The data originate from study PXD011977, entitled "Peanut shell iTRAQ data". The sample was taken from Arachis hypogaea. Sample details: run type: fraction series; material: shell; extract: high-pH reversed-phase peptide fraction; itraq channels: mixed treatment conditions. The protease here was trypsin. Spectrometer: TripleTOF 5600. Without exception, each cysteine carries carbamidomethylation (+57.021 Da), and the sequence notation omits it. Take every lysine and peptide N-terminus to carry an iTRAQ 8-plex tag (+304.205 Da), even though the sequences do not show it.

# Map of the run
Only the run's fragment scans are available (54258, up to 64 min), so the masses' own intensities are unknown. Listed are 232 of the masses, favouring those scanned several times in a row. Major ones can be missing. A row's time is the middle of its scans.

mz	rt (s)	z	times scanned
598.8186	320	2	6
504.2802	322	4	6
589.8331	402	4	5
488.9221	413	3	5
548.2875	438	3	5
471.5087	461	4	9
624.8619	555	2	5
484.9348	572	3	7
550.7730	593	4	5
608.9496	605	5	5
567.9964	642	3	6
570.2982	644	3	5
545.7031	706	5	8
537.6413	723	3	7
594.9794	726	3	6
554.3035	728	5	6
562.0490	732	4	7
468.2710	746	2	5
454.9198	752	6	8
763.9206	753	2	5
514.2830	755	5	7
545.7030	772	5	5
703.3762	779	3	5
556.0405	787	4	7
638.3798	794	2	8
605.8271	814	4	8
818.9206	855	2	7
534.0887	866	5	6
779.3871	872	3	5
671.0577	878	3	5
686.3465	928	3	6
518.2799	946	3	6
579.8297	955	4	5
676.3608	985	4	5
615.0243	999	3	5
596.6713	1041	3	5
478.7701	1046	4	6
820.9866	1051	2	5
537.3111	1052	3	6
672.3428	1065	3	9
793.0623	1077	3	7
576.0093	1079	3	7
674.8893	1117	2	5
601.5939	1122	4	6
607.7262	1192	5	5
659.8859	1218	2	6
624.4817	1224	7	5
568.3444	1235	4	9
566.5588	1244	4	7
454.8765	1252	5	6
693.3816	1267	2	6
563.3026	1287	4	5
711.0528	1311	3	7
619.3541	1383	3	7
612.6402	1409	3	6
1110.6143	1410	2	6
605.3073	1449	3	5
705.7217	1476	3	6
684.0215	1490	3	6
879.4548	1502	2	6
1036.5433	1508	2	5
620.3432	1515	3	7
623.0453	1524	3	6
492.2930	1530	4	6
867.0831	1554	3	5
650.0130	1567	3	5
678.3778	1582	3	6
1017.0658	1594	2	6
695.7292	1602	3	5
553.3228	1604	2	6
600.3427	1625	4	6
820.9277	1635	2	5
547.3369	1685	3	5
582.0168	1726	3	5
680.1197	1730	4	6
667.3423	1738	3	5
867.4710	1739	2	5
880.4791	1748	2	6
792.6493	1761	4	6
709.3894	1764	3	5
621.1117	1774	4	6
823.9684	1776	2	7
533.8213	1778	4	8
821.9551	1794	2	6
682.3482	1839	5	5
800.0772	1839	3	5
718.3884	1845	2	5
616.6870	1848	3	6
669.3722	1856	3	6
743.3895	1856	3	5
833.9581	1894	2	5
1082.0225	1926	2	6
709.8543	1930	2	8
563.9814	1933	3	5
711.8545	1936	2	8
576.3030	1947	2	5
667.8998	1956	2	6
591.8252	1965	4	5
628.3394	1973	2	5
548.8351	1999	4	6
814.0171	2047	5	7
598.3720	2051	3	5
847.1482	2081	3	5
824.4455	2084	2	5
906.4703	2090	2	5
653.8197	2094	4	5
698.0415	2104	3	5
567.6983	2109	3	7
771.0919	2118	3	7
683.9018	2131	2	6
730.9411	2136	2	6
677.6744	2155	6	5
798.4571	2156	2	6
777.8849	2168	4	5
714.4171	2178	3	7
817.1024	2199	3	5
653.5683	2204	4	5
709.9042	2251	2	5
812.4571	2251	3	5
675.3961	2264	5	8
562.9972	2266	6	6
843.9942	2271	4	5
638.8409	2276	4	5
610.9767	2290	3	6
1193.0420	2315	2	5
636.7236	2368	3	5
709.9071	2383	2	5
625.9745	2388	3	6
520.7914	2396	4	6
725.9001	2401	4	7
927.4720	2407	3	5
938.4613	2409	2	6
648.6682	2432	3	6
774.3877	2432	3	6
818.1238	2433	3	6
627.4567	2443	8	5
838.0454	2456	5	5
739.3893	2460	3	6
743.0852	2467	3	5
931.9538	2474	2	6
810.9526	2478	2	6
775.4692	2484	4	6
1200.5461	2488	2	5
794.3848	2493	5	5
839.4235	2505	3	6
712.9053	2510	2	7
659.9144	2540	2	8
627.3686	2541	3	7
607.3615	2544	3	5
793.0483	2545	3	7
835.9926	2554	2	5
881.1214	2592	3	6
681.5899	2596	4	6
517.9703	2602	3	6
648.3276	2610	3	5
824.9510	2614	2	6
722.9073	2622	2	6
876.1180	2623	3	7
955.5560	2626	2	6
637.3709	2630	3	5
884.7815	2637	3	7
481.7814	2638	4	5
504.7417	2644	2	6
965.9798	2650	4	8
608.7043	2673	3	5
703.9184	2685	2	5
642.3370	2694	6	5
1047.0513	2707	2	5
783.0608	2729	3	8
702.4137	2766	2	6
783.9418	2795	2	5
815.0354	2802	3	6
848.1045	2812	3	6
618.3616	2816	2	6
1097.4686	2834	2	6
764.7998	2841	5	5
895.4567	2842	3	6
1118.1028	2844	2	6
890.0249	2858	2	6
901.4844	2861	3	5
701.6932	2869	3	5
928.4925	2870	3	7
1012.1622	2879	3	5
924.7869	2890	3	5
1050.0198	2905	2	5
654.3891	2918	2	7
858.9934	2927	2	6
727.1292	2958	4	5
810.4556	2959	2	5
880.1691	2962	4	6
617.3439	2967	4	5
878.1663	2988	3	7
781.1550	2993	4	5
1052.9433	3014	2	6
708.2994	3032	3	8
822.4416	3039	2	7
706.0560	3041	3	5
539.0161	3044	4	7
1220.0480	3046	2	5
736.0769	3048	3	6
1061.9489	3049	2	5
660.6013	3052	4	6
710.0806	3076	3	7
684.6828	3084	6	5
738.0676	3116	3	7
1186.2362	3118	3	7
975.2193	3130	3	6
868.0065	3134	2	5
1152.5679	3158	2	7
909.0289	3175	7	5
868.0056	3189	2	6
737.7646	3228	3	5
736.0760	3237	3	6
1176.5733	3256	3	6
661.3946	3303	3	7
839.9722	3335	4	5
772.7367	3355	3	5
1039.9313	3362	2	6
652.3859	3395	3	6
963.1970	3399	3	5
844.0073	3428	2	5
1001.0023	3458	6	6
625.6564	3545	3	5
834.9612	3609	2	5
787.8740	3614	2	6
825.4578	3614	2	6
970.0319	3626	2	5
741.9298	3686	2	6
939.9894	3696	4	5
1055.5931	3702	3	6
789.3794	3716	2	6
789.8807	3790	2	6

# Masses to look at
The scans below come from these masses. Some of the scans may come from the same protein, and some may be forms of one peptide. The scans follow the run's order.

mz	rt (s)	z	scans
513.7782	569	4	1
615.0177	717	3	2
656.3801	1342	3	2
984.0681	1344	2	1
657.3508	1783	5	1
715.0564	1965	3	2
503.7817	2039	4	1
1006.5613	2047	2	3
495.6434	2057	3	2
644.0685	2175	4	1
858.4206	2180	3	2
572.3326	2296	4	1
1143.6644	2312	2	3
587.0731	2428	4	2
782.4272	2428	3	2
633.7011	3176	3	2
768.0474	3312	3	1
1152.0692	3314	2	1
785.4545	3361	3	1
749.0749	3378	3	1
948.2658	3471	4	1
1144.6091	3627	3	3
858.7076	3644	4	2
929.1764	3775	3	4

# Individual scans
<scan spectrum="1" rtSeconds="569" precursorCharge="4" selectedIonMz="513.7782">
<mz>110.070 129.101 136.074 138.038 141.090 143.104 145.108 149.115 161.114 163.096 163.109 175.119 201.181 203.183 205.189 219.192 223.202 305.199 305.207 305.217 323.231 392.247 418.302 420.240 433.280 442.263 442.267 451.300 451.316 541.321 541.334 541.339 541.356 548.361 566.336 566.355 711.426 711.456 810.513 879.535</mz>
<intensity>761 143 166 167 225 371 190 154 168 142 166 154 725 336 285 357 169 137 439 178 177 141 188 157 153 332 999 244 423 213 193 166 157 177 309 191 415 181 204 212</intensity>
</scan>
Annotation: 110.070 imm H | 442.267 b(1) | 451.316 y(1) | 541.339 b(2) | 566.336 y(2) | 711.456 b(4) | 810.513 b(5) | 879.535 b(6)-H2O
Best candidate: HVIGVSTNENMDK (0.99)
From: non-specific serine/threonine protein kinase (Ahy_A02g005739, A0A445E849)

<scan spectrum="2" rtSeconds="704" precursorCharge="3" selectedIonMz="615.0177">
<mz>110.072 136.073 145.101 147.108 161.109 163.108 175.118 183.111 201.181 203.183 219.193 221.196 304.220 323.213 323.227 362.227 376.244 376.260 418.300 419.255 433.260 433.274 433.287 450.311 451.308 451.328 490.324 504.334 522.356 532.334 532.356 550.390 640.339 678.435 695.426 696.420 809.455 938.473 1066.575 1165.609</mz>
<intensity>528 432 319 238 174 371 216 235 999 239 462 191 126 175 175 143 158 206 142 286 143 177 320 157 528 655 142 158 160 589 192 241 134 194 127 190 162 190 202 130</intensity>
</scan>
Annotation: 136.073 imm Y | 376.244 b(1) | 433.274 b(2) | 451.308 y(1) | 504.334 a(3) | 532.334 b(3) | 550.390 y(2) | 678.435 y(3) | 809.455 b(5) | 938.473 b(6) | 1165.609 b(8)
Best candidate: AGVYNEQVQVK (0.99)
From: Pectinesterase (Ahy_A02g006381, A0A445E9L7)

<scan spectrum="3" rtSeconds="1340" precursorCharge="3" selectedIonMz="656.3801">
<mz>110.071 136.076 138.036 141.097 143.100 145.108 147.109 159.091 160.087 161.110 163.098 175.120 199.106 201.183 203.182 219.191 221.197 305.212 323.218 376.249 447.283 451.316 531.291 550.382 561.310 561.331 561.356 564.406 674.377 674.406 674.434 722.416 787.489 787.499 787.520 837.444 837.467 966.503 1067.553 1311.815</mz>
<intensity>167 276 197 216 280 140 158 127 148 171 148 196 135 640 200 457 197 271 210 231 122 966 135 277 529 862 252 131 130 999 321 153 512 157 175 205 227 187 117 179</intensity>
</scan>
Annotation: 305.212 cleaved tag | 376.249 b(1) | 447.283 b(2) | 451.316 y(1) | 550.382 y(2) | 561.331 b(3) | 674.406 b(4) | 787.499 b(5) | 837.467 y(5) | 966.503 y(6) | 1067.553 y(7)
Best candidate: AANILLTEN[Deamidated]GDVK (0.95)
From: non-specific serine/threonine protein kinase (Ahy_A08g040292, A0A445BYT9)

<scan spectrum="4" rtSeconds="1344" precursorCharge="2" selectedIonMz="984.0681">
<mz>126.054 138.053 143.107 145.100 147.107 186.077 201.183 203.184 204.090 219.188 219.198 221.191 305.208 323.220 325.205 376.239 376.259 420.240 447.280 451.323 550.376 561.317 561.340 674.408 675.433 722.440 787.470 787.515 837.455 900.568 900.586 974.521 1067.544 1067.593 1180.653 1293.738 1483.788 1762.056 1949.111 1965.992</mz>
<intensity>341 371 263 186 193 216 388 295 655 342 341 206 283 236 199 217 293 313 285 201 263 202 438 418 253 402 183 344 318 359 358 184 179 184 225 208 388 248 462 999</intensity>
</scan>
The same neutral mass as scan 3, at another charge and at about the same time. Shared peaks include that scan's b(2), b(3), b(4), y(1), y(2), y(5) and y(7).
Annotation: 447.280 b(2) | 451.323 y(1) | 550.376 y(2) | 561.340 b(3) | 674.408 b(4) | 722.440 y(4) | 837.455 y(5) | 900.586 b(6) | 1067.544 y(7) | 1180.653 y(8) | 1293.738 y(9)
Best candidate: AANILLTEN[Deamidated]GDVK (0.99)
From: non-specific serine/threonine protein kinase (Ahy_A08g040292, A0A445BYT9)

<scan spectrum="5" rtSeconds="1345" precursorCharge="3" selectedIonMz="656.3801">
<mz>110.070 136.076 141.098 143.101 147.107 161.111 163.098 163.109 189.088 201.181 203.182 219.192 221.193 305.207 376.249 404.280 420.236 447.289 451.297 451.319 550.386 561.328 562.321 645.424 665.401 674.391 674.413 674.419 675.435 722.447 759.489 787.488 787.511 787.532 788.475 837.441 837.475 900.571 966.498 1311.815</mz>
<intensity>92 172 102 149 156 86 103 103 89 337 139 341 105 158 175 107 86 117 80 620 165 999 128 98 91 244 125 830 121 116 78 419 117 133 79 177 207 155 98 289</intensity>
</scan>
Same precursor as scan 3 and at about the same time. Recurring here: scan 3's b(2), b(3), b(4), b(5), y(1), y(2), y(5) and y(6).
Annotation: 376.249 b(1) | 447.289 b(2) | 451.319 y(1) | 550.386 y(2) | 561.328 b(3) | 665.401 y(3) | 674.413 b(4) | 722.447 y(4) | 787.488 b(5) | 837.475 y(5) | 900.571 b(6) | 966.498 y(6)
Best candidate: AANILLTEN[Deamidated]GDVK (0.95)
From: non-specific serine/threonine protein kinase (Ahy_A08g040292, A0A445BYT9)

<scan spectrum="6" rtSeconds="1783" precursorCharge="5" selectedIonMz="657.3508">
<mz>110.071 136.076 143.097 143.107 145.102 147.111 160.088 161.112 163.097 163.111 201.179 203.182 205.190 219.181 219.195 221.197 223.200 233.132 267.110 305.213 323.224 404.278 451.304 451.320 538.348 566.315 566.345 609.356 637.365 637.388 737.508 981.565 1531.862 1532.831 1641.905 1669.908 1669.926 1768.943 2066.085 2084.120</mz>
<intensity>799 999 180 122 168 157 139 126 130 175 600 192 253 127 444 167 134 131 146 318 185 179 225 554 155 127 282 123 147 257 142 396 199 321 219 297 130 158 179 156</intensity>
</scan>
Annotation: 110.071 imm H | 136.076 imm Y | 267.110 internal EH | 305.213 cleaved tag | 451.320 y(1) | 566.345 y(2) | 609.356 b(5)(2+) | 637.388 y(3) | 737.508 b(1) | 981.565 b(3) | 1532.831 b(8) | 1641.905 a(9) | 1669.908 b(9) | 2066.085 b(13)-H2O | 2084.120 b(13)
Best candidate: KEDVHSVEHVLDSAAQEYADK (0.90)
From: V-type proton ATPase subunit E (Ahy_A02g009944, A0A445EIJ9)

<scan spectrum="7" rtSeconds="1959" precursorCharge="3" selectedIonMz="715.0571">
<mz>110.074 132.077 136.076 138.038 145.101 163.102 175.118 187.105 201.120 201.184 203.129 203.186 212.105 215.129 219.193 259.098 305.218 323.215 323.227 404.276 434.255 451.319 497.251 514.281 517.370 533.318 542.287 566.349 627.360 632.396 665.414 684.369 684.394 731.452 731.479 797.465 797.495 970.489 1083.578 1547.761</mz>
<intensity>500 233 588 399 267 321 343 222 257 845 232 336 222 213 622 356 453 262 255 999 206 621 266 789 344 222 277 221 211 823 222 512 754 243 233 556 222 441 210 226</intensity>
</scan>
Annotation: 175.118 y(1) | 404.276 b(1) | 497.251 y(4)-NH3 | 514.281 y(4) | 517.370 b(2) | 627.360 y(5) | 632.396 b(3) | 684.369 y(6) | 731.452 b(4) | 797.465 y(7)
Best candidate: VLDVNNNCILGLPNQR (0.99)
From: Uncharacterized protein (Ahy_A01g003384, A0A445EST4)

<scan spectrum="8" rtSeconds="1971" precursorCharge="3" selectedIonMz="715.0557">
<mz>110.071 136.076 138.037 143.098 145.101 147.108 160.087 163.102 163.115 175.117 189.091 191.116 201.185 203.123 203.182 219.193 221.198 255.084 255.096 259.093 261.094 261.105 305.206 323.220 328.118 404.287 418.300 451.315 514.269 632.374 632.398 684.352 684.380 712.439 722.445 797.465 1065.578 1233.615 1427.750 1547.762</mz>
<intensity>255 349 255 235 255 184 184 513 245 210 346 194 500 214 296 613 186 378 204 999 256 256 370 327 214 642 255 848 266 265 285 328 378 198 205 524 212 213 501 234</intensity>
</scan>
The same precursor as scan 7 and at about the same time. The peaks in common include scan 7's b(1), b(3), y(1), y(4), y(6) and y(7).
Annotation: 175.117 y(1) | 404.287 b(1) | 514.269 y(4) | 632.398 b(3) | 684.380 y(6) | 797.465 y(7) | 1233.615 b(8)
Best candidate: VLDVNNNCILGLPNQR (0.90)
From: Uncharacterized protein (Ahy_A01g003384, A0A445EST4)

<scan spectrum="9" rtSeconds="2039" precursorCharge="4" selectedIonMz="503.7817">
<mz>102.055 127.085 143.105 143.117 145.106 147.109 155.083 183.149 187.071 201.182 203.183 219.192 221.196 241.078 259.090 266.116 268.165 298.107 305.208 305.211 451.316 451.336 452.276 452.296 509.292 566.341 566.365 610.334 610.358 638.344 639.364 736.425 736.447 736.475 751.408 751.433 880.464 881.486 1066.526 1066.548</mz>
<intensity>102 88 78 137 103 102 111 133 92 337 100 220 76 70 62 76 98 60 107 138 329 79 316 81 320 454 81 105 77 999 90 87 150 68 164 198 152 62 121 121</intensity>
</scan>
Annotation: 102.055 imm E | 187.071 internal GE | 241.078 internal EE-H2O | 259.090 internal EE | 268.165 internal GPL | 305.211 cleaved tag | 451.316 y(1) | 452.276 b(1) | 509.292 b(2) | 566.341 y(2) | 638.344 b(3) | 736.447 y(4) | 751.433 b(4) | 880.464 b(5) | 1066.526 b(7)
Best candidate: FGEIEEGPLGLDK (0.99)
From: RRM domain-containing protein (Ahy_B06g083775, A0A444YQM0)

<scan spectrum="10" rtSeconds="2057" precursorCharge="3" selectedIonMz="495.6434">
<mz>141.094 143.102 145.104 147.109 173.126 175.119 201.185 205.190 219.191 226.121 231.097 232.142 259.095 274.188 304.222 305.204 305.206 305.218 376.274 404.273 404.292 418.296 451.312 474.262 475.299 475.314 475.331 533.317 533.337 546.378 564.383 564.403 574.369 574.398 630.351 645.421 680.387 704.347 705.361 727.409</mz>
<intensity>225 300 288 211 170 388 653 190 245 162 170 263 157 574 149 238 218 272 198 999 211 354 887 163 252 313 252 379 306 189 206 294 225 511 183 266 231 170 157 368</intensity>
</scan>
Annotation: 175.119 y(1) | 274.188 y(2) | 418.296 b(1) | 475.314 b(2) | 574.398 b(3) | 630.351 y(5) | 645.421 b(4) | 727.409 y(6)
Best candidate: LGVAIPQLDVR (0.99)
From: HR-like lesion-inducer (Ahy_B09g098089, A0A444XQI7)

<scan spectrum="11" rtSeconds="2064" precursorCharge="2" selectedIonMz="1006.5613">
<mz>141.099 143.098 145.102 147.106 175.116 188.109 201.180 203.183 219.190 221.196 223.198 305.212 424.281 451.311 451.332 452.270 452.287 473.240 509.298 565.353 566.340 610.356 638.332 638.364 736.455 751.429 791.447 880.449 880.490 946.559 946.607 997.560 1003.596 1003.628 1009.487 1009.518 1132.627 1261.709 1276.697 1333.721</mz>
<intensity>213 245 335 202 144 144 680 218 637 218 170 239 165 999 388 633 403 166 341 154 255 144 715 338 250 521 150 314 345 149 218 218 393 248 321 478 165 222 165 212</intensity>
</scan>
The same neutral mass as scan 9, at another charge and at about the same time. Shared peaks include scan 9's b(1), b(2), b(4), y(1), y(2) and y(4).
Annotation: 305.212 cleaved tag | 424.281 a(1) | 451.311 y(1) | 452.287 b(1) | 509.298 b(2) | 566.340 y(2) | 610.356 a(3) | 736.455 y(4) | 751.429 b(4) | 997.560 prec-H2O(2+) | 1003.596 y(7) | 1009.518 b(6) | 1261.709 y(9) | 1276.697 b(9) | 1333.721 b(10)
Best candidate: FGEIEEGPLGLDK (0.99)
From: RRM domain-containing protein (Ahy_B06g083775, A0A444YQM0)

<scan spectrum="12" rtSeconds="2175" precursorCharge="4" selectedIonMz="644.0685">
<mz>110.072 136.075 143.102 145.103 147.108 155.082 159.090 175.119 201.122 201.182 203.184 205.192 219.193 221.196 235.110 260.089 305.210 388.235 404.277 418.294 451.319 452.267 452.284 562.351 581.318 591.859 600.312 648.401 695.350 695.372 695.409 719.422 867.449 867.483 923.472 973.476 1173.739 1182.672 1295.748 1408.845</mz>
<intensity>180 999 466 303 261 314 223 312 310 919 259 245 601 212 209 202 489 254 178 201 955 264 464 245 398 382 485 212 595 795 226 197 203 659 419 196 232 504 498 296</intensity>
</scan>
Annotation: 136.075 imm Y | 260.089 internal SGD | 305.210 cleaved tag | 451.319 y(1) | 452.284 b(1) | 562.351 y(2)-H2O | 581.318 b(2) | 695.372 b(3) | 923.472 b(5) | 973.476 y(5)
Best candidate: FENIDLSSGDFADYDEK (0.90)
From: Uncharacterized protein (Ahy_B06g085859, A0A444YVZ1)

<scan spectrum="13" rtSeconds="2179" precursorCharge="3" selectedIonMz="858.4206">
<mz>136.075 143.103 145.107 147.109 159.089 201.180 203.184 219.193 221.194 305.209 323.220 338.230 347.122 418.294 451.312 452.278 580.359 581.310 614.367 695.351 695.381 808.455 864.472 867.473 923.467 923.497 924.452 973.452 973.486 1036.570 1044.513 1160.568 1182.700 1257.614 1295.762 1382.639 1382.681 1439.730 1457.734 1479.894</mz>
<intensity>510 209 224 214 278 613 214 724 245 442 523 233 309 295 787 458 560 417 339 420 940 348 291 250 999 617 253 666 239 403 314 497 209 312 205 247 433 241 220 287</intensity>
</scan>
Same neutral mass as scan 12, in a different charge state and at about the same time. The peaks in common include scan 12's b(1), b(5), y(1) and y(5).
Annotation: 136.075 imm Y | 305.209 cleaved tag | 347.122 internal SSGD | 451.312 y(1) | 452.278 b(1) | 580.359 y(2) | 695.381 y(3) | 808.455 b(4) | 923.467 b(5) | 973.486 y(5) | 1036.570 b(6) | 1044.513 y(6) | 1382.681 b(10)
Best candidate: FENIDLSSGDFADYDEK (0.99)
From: Uncharacterized protein (Ahy_B06g085859, A0A444YVZ1)

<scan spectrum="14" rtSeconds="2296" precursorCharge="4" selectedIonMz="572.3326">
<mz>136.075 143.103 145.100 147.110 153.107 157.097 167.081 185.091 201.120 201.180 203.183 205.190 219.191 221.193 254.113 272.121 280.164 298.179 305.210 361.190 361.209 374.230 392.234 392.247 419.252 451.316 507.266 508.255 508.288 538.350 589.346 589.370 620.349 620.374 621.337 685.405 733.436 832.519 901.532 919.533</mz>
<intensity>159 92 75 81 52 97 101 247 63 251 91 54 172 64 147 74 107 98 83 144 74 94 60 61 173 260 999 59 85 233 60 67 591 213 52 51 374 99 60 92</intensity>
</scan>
Annotation: 157.097 internal SP-CO | 167.081 internal SP-H2O | 185.091 internal SP | 254.113 internal SPS-H2O | 272.121 internal SPS | 305.210 cleaved tag | 392.247 b(1) | 451.316 y(1) | 507.266 b(2) | 538.350 y(2) | 620.349 b(3) | 685.405 y(3) | 733.436 b(4) | 832.519 b(5) | 901.532 b(6)-H2O | 919.533 b(6)
Best candidate: SDIIVSPSILSANFSK (0.99)
From: ribulose-phosphate 3-epimerase (Ahy_A01g000120, A0A445EJH9)

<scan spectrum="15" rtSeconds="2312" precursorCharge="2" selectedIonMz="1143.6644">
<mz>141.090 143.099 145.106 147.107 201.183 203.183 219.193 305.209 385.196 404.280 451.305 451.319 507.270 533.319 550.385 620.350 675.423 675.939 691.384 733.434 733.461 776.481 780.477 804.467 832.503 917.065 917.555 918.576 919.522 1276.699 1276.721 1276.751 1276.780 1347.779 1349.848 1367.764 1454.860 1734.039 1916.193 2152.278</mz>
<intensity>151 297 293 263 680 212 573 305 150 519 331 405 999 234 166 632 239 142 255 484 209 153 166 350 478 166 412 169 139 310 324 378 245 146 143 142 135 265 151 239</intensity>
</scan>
The same neutral mass as scan 14, in a different charge state and at about the same time. Shared peaks include that scan's b(2), b(3), b(4), b(5), b(6) and y(1).
Annotation: 305.209 cleaved tag | 451.319 y(1) | 507.270 b(2) | 620.350 b(3) | 733.434 b(4) | 832.503 b(5) | 919.522 b(6) | 1367.764 y(10)
Best candidate: SDIIVSPSILSANFSK (0.90)
From: ribulose-phosphate 3-epimerase (Ahy_A01g000120, A0A445EJH9)
Probable second peptide in the scan: VETGILKPGMVVTFAPTGLQTEVK/3 at m/z 1143.34, with 533.319 b(2) | 550.385 y(2) | 691.384 b(4) | 804.467 b(5) | 917.555 b(6) | 1349.848 b(7) | 1734.039 b(11)

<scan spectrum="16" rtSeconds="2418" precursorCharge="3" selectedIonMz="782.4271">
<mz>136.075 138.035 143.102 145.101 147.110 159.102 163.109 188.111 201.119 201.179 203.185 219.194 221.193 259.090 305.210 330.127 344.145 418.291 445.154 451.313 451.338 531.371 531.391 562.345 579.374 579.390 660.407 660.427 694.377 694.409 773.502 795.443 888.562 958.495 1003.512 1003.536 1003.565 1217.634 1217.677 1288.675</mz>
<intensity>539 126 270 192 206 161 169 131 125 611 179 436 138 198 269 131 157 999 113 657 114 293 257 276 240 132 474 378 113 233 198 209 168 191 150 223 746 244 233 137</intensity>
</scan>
Annotation: 136.075 imm Y | 305.210 cleaved tag | 330.127 internal DDV | 344.145 internal LDD | 418.291 b(1) | 445.154 internal DDVD | 451.313 y(1) | 531.371 b(2) | 562.345 y(2)-NH3 | 579.374 y(2) | 660.427 b(3) | 694.409 y(3) | 773.502 b(4) | 795.443 y(4) | 958.495 y(5) | 1003.565 b(6) | 1217.677 b(8) | 1288.675 b(9)
Best candidate: LLELDDVDAVYTDQK (0.99)
From: Transcriptional regulatory protein (Ahy_A10g048250, A0A445B4S9)

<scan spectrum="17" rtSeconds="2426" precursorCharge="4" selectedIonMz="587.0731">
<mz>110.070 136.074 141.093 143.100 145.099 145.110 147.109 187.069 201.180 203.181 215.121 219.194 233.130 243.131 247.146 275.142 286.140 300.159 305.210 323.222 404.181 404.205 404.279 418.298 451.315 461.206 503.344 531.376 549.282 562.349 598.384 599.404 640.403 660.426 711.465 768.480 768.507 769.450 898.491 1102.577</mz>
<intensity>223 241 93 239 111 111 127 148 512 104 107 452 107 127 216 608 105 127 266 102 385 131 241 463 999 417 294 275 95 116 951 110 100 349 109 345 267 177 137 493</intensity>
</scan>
Same neutral mass as scan 16, in a different charge state and at about the same time. The peaks in common include that scan's b(1), b(2), b(3) and y(1).
Annotation: 136.074 imm Y | 286.140 internal VDA | 418.298 b(1) | 451.315 y(1) | 531.376 b(2) | 562.349 y(2)-NH3 | 660.426 b(3)
Best candidate: LLELDDVDAVYTDQK (0.90)
From: Transcriptional regulatory protein (Ahy_A10g048250, A0A445B4S9)

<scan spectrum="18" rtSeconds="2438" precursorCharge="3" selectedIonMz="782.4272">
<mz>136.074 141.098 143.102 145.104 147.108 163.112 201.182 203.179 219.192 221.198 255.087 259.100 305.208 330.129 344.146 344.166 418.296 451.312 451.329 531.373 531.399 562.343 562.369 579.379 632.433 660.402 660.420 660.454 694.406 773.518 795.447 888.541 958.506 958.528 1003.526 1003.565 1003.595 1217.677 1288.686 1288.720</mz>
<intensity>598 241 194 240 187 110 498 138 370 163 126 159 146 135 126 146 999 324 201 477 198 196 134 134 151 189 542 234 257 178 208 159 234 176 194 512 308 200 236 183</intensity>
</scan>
Same precursor as scan 16 and at about the same time. The peaks in common include that scan's b(6), b(8), b(9), y(1), y(2), y(3), y(4) and y(5).
Annotation: 136.074 imm Y | 330.129 internal DDV | 344.146 internal LDD | 418.296 b(1) | 451.312 y(1) | 531.373 b(2) | 562.343 y(2)-NH3 | 579.379 y(2) | 632.433 a(3) | 660.420 b(3) | 694.406 y(3) | 773.518 b(4) | 795.447 y(4) | 888.541 b(5) | 958.506 y(5) | 1003.565 b(6) | 1217.677 b(8) | 1288.686 b(9)
Best candidate: LLELDDVDAVYTDQK (0.99)
From: Transcriptional regulatory protein (Ahy_A10g048250, A0A445B4S9)

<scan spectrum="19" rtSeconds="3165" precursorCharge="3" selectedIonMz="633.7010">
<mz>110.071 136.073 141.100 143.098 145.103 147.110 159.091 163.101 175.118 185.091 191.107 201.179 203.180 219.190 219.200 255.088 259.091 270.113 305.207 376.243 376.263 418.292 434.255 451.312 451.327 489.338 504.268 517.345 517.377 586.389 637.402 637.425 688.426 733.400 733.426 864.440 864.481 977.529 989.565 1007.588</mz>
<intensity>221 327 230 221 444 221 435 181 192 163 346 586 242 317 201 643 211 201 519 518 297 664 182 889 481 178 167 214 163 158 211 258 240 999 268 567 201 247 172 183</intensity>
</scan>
Annotation: 376.243 b(1) | 451.312 y(1) | 489.338 b(2) | 637.425 y(3) | 733.400 b(4) | 864.440 b(5) | 977.529 b(6)
Best candidate: ALEDMIATLSVK (0.90)
From: NAB domain-containing protein (Ahy_A03g012801, A0A445DUA0)

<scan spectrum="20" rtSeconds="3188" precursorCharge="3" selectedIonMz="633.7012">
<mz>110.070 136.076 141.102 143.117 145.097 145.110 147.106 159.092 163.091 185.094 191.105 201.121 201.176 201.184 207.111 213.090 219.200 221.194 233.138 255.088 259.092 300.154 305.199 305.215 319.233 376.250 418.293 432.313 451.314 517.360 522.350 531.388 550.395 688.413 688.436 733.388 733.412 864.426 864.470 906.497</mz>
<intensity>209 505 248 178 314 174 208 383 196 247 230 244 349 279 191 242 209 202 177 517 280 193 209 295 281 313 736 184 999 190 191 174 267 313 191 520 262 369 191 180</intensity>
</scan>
The same precursor as scan 19 and at about the same time. Shared peaks include that scan's b(1), b(4) and y(1).
Annotation: 305.215 cleaved tag | 376.250 b(1) | 451.314 y(1) | 550.395 y(2) | 733.412 b(4)
Best candidate: ALEDMIATLSVK (0.90)
From: NAB domain-containing protein (Ahy_A03g012801, A0A445DUA0)

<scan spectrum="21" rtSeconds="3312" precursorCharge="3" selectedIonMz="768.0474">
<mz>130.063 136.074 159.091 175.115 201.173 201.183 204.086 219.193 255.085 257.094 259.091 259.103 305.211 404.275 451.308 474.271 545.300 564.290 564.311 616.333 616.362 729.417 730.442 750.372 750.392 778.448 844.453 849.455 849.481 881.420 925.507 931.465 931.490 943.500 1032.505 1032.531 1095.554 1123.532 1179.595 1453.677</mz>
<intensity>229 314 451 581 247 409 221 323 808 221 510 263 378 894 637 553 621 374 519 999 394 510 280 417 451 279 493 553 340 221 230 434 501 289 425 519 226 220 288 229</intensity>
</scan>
Annotation: 159.091 imm W | 305.211 cleaved tag | 404.275 b(1) | 474.271 y(4) | 545.300 y(5) | 564.311 b(2) | 616.333 y(6) | 729.417 y(7) | 750.392 b(3) | 844.453 y(8) | 849.455 b(4) | 931.490 y(9) | 1032.531 y(10) | 1123.532 b(7) | 1179.595 y(11) | 1453.677 y(14)
Best candidate: VCWVGGCFTSDIAAAIDR (0.99)
From: Subtilisin-like protease SBT1.7 (Ahy_A07g033108, A0A445C891)

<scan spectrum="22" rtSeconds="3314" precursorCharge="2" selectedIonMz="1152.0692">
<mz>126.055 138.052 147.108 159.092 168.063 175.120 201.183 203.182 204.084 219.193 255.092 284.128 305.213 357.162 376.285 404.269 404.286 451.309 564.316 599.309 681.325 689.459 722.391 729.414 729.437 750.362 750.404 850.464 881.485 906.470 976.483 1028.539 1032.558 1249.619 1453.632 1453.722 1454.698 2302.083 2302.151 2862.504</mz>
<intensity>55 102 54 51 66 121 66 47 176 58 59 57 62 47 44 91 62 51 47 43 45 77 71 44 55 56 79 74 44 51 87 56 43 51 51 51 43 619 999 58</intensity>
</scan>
Annotation: 159.092 imm W | 175.120 y(1) | 376.285 a(1) | 404.286 b(1) | 564.316 b(2) | 599.309 y(6)-NH3 | 722.391 a(3) | 729.437 y(7) | 750.404 b(3) | 906.470 b(5) | 1032.558 y(10) | 2302.151 prec
Best candidate: VCWVGGCFTSDIAAAIDR as its M+1 isotope (0.90)
From: Subtilisin-like protease SBT1.7 (Ahy_A07g033108, A0A445C891)

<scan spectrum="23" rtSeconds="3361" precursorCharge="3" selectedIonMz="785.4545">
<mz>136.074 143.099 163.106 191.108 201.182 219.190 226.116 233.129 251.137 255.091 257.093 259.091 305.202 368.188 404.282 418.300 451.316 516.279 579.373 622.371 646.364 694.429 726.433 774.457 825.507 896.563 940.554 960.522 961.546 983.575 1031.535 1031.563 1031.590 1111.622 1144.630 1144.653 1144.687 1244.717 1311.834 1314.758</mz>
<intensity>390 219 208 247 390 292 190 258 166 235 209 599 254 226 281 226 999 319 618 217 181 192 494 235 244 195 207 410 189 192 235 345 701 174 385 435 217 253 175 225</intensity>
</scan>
Annotation: 404.282 b(1) | 451.316 y(1) | 579.373 y(3) | 726.433 y(4) | 774.457 b(5) | 825.507 y(5) | 896.563 y(6) | 960.522 b(7) | 983.575 y(7) | 1031.563 b(8) | 1111.622 y(9) | 1144.653 b(9) | 1314.758 b(11)
Best candidate: VIEAGAN[Deamidated]ALVAGSAVFGAK (0.98)
From: ribulose-phosphate 3-epimerase (Ahy_A01g000120, A0A445EJH9)

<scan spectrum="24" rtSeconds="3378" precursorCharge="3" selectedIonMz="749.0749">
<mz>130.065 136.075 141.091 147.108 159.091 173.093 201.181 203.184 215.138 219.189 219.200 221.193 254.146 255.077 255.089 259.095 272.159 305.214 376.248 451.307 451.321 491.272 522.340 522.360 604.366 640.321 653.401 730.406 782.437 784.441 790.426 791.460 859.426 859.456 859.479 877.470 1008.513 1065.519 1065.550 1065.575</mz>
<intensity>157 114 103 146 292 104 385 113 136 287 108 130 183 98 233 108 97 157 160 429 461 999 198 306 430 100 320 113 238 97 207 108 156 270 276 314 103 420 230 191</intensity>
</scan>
Annotation: 159.091 imm W | 173.093 internal TA | 215.138 internal IT | 272.159 internal GIT | 305.214 cleaved tag | 376.248 b(1) | 451.321 y(1) | 491.272 b(2) | 522.360 y(2) | 604.366 b(3) | 653.401 y(3) | 782.437 y(4) | 790.426 b(4) | 859.456 b(5)-H2O | 877.470 b(5) | 1008.513 b(6) | 1065.519 b(7)
Best candidate: ADIWSMGITAIEMAK (0.99)
From: non-specific serine/threonine protein kinase (Ahy_A08g040292, A0A445BYT9)

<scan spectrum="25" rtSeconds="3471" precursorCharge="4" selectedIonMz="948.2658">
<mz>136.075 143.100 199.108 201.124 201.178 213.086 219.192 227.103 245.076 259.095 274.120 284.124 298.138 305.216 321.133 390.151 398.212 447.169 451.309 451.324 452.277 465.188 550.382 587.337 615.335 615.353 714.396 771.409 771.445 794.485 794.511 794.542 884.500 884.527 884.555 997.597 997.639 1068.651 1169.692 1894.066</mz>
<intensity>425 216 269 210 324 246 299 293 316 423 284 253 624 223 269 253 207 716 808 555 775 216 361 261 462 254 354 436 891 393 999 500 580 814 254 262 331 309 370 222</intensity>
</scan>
Annotation: 136.075 imm Y | 284.124 internal PDA | 305.216 cleaved tag | 451.324 y(1) | 452.277 b(1) | 550.382 y(2) | 615.353 b(2) | 771.445 b(4) | 794.511 y(4) | 884.527 b(5) | 997.597 b(6) | 1068.651 b(7) | 1169.692 b(8)
Best candidate: FYVGLLATPDAGTGYVTPEAVLN[Deamidated]EVLPFVK (0.45); FYVGLLATPDAGTGYVTPEAVLNEVLPFVK as its M+1 isotope (0.30)
From: Acidic endochitinase (Ahy_B02g057421, A0A445ACC7), if the peptide is right

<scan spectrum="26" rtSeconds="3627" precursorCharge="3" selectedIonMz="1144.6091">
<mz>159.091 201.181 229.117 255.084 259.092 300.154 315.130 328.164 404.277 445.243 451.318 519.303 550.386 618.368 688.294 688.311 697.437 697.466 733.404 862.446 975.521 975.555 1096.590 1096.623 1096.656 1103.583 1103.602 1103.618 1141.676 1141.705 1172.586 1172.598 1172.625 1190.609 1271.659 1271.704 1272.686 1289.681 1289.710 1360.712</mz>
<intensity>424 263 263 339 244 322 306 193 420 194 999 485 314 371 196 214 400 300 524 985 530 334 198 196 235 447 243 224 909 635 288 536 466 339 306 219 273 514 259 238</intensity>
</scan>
Annotation: 159.091 imm W | 229.117 internal VE | 300.154 internal AVE | 315.130 internal AQD | 404.277 b(1) | 445.243 internal PTFV | 451.318 y(1) | 519.303 b(2) | 550.386 y(2) | 618.368 b(3) | 697.466 y(3) | 733.404 b(4) | 862.446 b(5) | 975.521 b(6) | 1103.583 b(7) | 1141.705 y(7) | 1172.598 b(8)-H2O | 1190.609 b(8) | 1271.659 b(9)-H2O | 1272.686 b(9)-NH3 | 1289.681 b(9) | 1360.712 b(10)
Best candidate: VDVDELQSVAQDWAVEAMPTFVFVK (0.99)
From: Thioredoxin domain-containing protein (Ahy_Scaffold1g106695, A0A444WRB8)

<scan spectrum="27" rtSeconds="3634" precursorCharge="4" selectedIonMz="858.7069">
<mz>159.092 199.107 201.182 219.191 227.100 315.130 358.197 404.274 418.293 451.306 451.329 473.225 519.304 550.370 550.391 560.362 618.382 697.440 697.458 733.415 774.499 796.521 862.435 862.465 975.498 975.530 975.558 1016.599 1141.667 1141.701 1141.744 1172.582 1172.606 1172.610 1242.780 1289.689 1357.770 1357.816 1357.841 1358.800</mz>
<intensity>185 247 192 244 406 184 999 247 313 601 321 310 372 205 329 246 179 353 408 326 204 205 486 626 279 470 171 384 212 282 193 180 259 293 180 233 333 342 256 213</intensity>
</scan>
The same neutral mass as scan 26, in a different charge state and at about the same time. Shared peaks include scan 26's b(3), b(4), b(5), b(6), b(9), y(2), y(3) and y(7).
Annotation: 159.092 imm W | 315.130 internal AQD | 404.274 b(1) | 519.304 b(2) | 550.391 y(2) | 618.382 b(3) | 697.458 y(3) | 733.415 b(4) | 796.521 y(4) | 862.435 b(5) | 975.530 b(6) | 1141.701 y(7) | 1172.610 b(8)-H2O | 1289.689 b(9)
Best candidate: VDVDELQSVAQDWAVEAMPTFVFVK (0.90)
From: Thioredoxin domain-containing protein (Ahy_Scaffold1g106695, A0A444WRB8)

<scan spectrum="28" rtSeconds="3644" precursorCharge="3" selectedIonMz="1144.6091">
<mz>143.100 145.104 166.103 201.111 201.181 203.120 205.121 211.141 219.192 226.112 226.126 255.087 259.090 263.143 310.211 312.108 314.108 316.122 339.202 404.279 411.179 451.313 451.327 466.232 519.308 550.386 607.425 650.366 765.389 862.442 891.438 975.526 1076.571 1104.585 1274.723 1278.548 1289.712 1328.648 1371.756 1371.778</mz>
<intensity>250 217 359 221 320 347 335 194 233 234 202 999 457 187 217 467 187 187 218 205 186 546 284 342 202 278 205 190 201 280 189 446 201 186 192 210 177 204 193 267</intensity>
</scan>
The same precursor as scan 26 and at about the same time. Recurring here: that scan's b(1), b(2), b(5), b(6), y(1) and y(2).
Annotation: 404.279 b(1) | 451.313 y(1) | 519.308 b(2) | 550.386 y(2) | 862.442 b(5) | 975.526 b(6) | 1289.712 b(9)
Best candidate: VDVDELQSVAQDWAVEAMPTFVFVK (0.90)
From: Thioredoxin domain-containing protein (Ahy_Scaffold1g106695, A0A444WRB8)

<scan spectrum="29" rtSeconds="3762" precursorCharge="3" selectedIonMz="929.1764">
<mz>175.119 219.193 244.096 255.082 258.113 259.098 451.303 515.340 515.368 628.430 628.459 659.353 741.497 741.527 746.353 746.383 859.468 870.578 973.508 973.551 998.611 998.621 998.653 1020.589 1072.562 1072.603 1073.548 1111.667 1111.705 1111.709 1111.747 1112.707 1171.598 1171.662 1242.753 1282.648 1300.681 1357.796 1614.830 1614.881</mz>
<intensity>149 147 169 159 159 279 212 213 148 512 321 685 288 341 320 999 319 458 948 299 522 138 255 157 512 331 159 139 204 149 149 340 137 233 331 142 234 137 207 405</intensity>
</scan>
Annotation: 175.119 y(1) | 244.096 internal DQ | 515.340 b(2) | 628.430 b(3) | 659.353 y(6) | 741.527 b(4) | 746.383 y(7) | 859.468 y(8) | 973.508 y(9) | 998.621 b(6) | 1072.562 y(10) | 1111.705 b(7) | 1171.662 y(11) | 1242.753 b(8) | 1300.681 y(12) | 1357.796 b(9) | 1614.881 b(11)
Best candidate: PLLIEQLMDQEVVNLSGGELQR (0.99)
From: ABC transporter E family member (Ahy_Scaffold1g107279, A0A444WV33)

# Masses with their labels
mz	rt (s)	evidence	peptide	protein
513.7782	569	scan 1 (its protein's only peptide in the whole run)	HVIGVSTNENMDK	non-specific serine/threonine protein kinase (A0A445E849) (rests on one peptide)
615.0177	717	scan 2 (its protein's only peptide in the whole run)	AGVYNEQVQVK	Pectinesterase (A0A445E9L7) (rests on one peptide)
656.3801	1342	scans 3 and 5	AANILLTEN[Deamidated]GDVK	non-specific serine/threonine protein kinase (A0A445BYT9)
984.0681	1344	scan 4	AANILLTEN[Deamidated]GDVK	non-specific serine/threonine protein kinase (A0A445BYT9)
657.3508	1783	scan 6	KEDVHSVEHVLDSAAQEYADK	V-type proton ATPase subunit E (A0A445EIJ9)
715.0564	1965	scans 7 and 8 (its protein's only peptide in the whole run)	VLDVNNNCILGLPNQR	Uncharacterized protein (A0A445EST4) (rests on one peptide)
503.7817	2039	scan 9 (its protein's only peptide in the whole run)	FGEIEEGPLGLDK	RRM domain-containing protein (A0A444YQM0) (rests on one peptide)
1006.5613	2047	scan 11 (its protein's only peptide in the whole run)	FGEIEEGPLGLDK	RRM domain-containing protein (A0A444YQM0) (rests on one peptide)
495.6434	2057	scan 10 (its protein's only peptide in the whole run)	LGVAIPQLDVR	HR-like lesion-inducer (A0A444XQI7) (rests on one peptide)
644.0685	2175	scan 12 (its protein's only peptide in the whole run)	FENIDLSSGDFADYDEK	Uncharacterized protein (A0A444YVZ1) (rests on one peptide)
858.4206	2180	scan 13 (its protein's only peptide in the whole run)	FENIDLSSGDFADYDEK	Uncharacterized protein (A0A444YVZ1) (rests on one peptide)
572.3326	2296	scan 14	SDIIVSPSILSANFSK	ribulose-phosphate 3-epimerase (A0A445EJH9)
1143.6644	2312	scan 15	SDIIVSPSILSANFSK	ribulose-phosphate 3-epimerase (A0A445EJH9)
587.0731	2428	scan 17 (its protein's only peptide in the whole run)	LLELDDVDAVYTDQK	Transcriptional regulatory protein (A0A445B4S9) (rests on one peptide)
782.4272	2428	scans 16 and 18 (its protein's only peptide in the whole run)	LLELDDVDAVYTDQK	Transcriptional regulatory protein (A0A445B4S9) (rests on one peptide)
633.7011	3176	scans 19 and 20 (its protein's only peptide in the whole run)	ALEDMIATLSVK	NAB domain-containing protein (A0A445DUA0) (rests on one peptide)
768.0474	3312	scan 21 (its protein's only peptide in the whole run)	VCWVGGCFTSDIAAAIDR	Subtilisin-like protease SBT1.7 (A0A445C891) (rests on one peptide)
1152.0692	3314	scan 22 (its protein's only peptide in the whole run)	VCWVGGCFTSDIAAAIDR as its M+1 isotope	Subtilisin-like protease SBT1.7 (A0A445C891) (rests on one peptide)
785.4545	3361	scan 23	VIEAGAN[Deamidated]ALVAGSAVFGAK	ribulose-phosphate 3-epimerase (A0A445EJH9)
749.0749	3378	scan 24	ADIWSMGITAIEMAK	non-specific serine/threonine protein kinase (A0A445BYT9)
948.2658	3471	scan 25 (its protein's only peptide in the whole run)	FYVGLLATPDAGTGYVTPEAVLN[Deamidated]EVLPFVK (only a guess)	Acidic endochitinase (A0A445ACC7), if the peptide is right (rests on one peptide)
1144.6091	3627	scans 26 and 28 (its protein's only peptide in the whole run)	VDVDELQSVAQDWAVEAMPTFVFVK	Thioredoxin domain-containing protein (A0A444WRB8) (rests on one peptide)
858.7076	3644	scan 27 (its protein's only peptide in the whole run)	VDVDELQSVAQDWAVEAMPTFVFVK	Thioredoxin domain-containing protein (A0A444WRB8) (rests on one peptide)
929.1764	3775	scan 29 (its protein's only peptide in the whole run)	PLLIEQLMDQEVVNLSGGELQR	ABC transporter E family member (A0A444WV33) (rests on one peptide)

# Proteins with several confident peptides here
- Scans 3, 4, 5 and 24: 2 peptides of non-specific serine/threonine protein kinase (Ahy_A08g040292, A0A445BYT9). These scans cover residues 139-151 and 193-207 of its 703 residues.
- Scans 14, 15 and 23: 2 peptides of ribulose-phosphate 3-epimerase (Ahy_A01g000120, A0A445EJH9). These scans cover residues 54-69 and 262-280 of its 300 residues.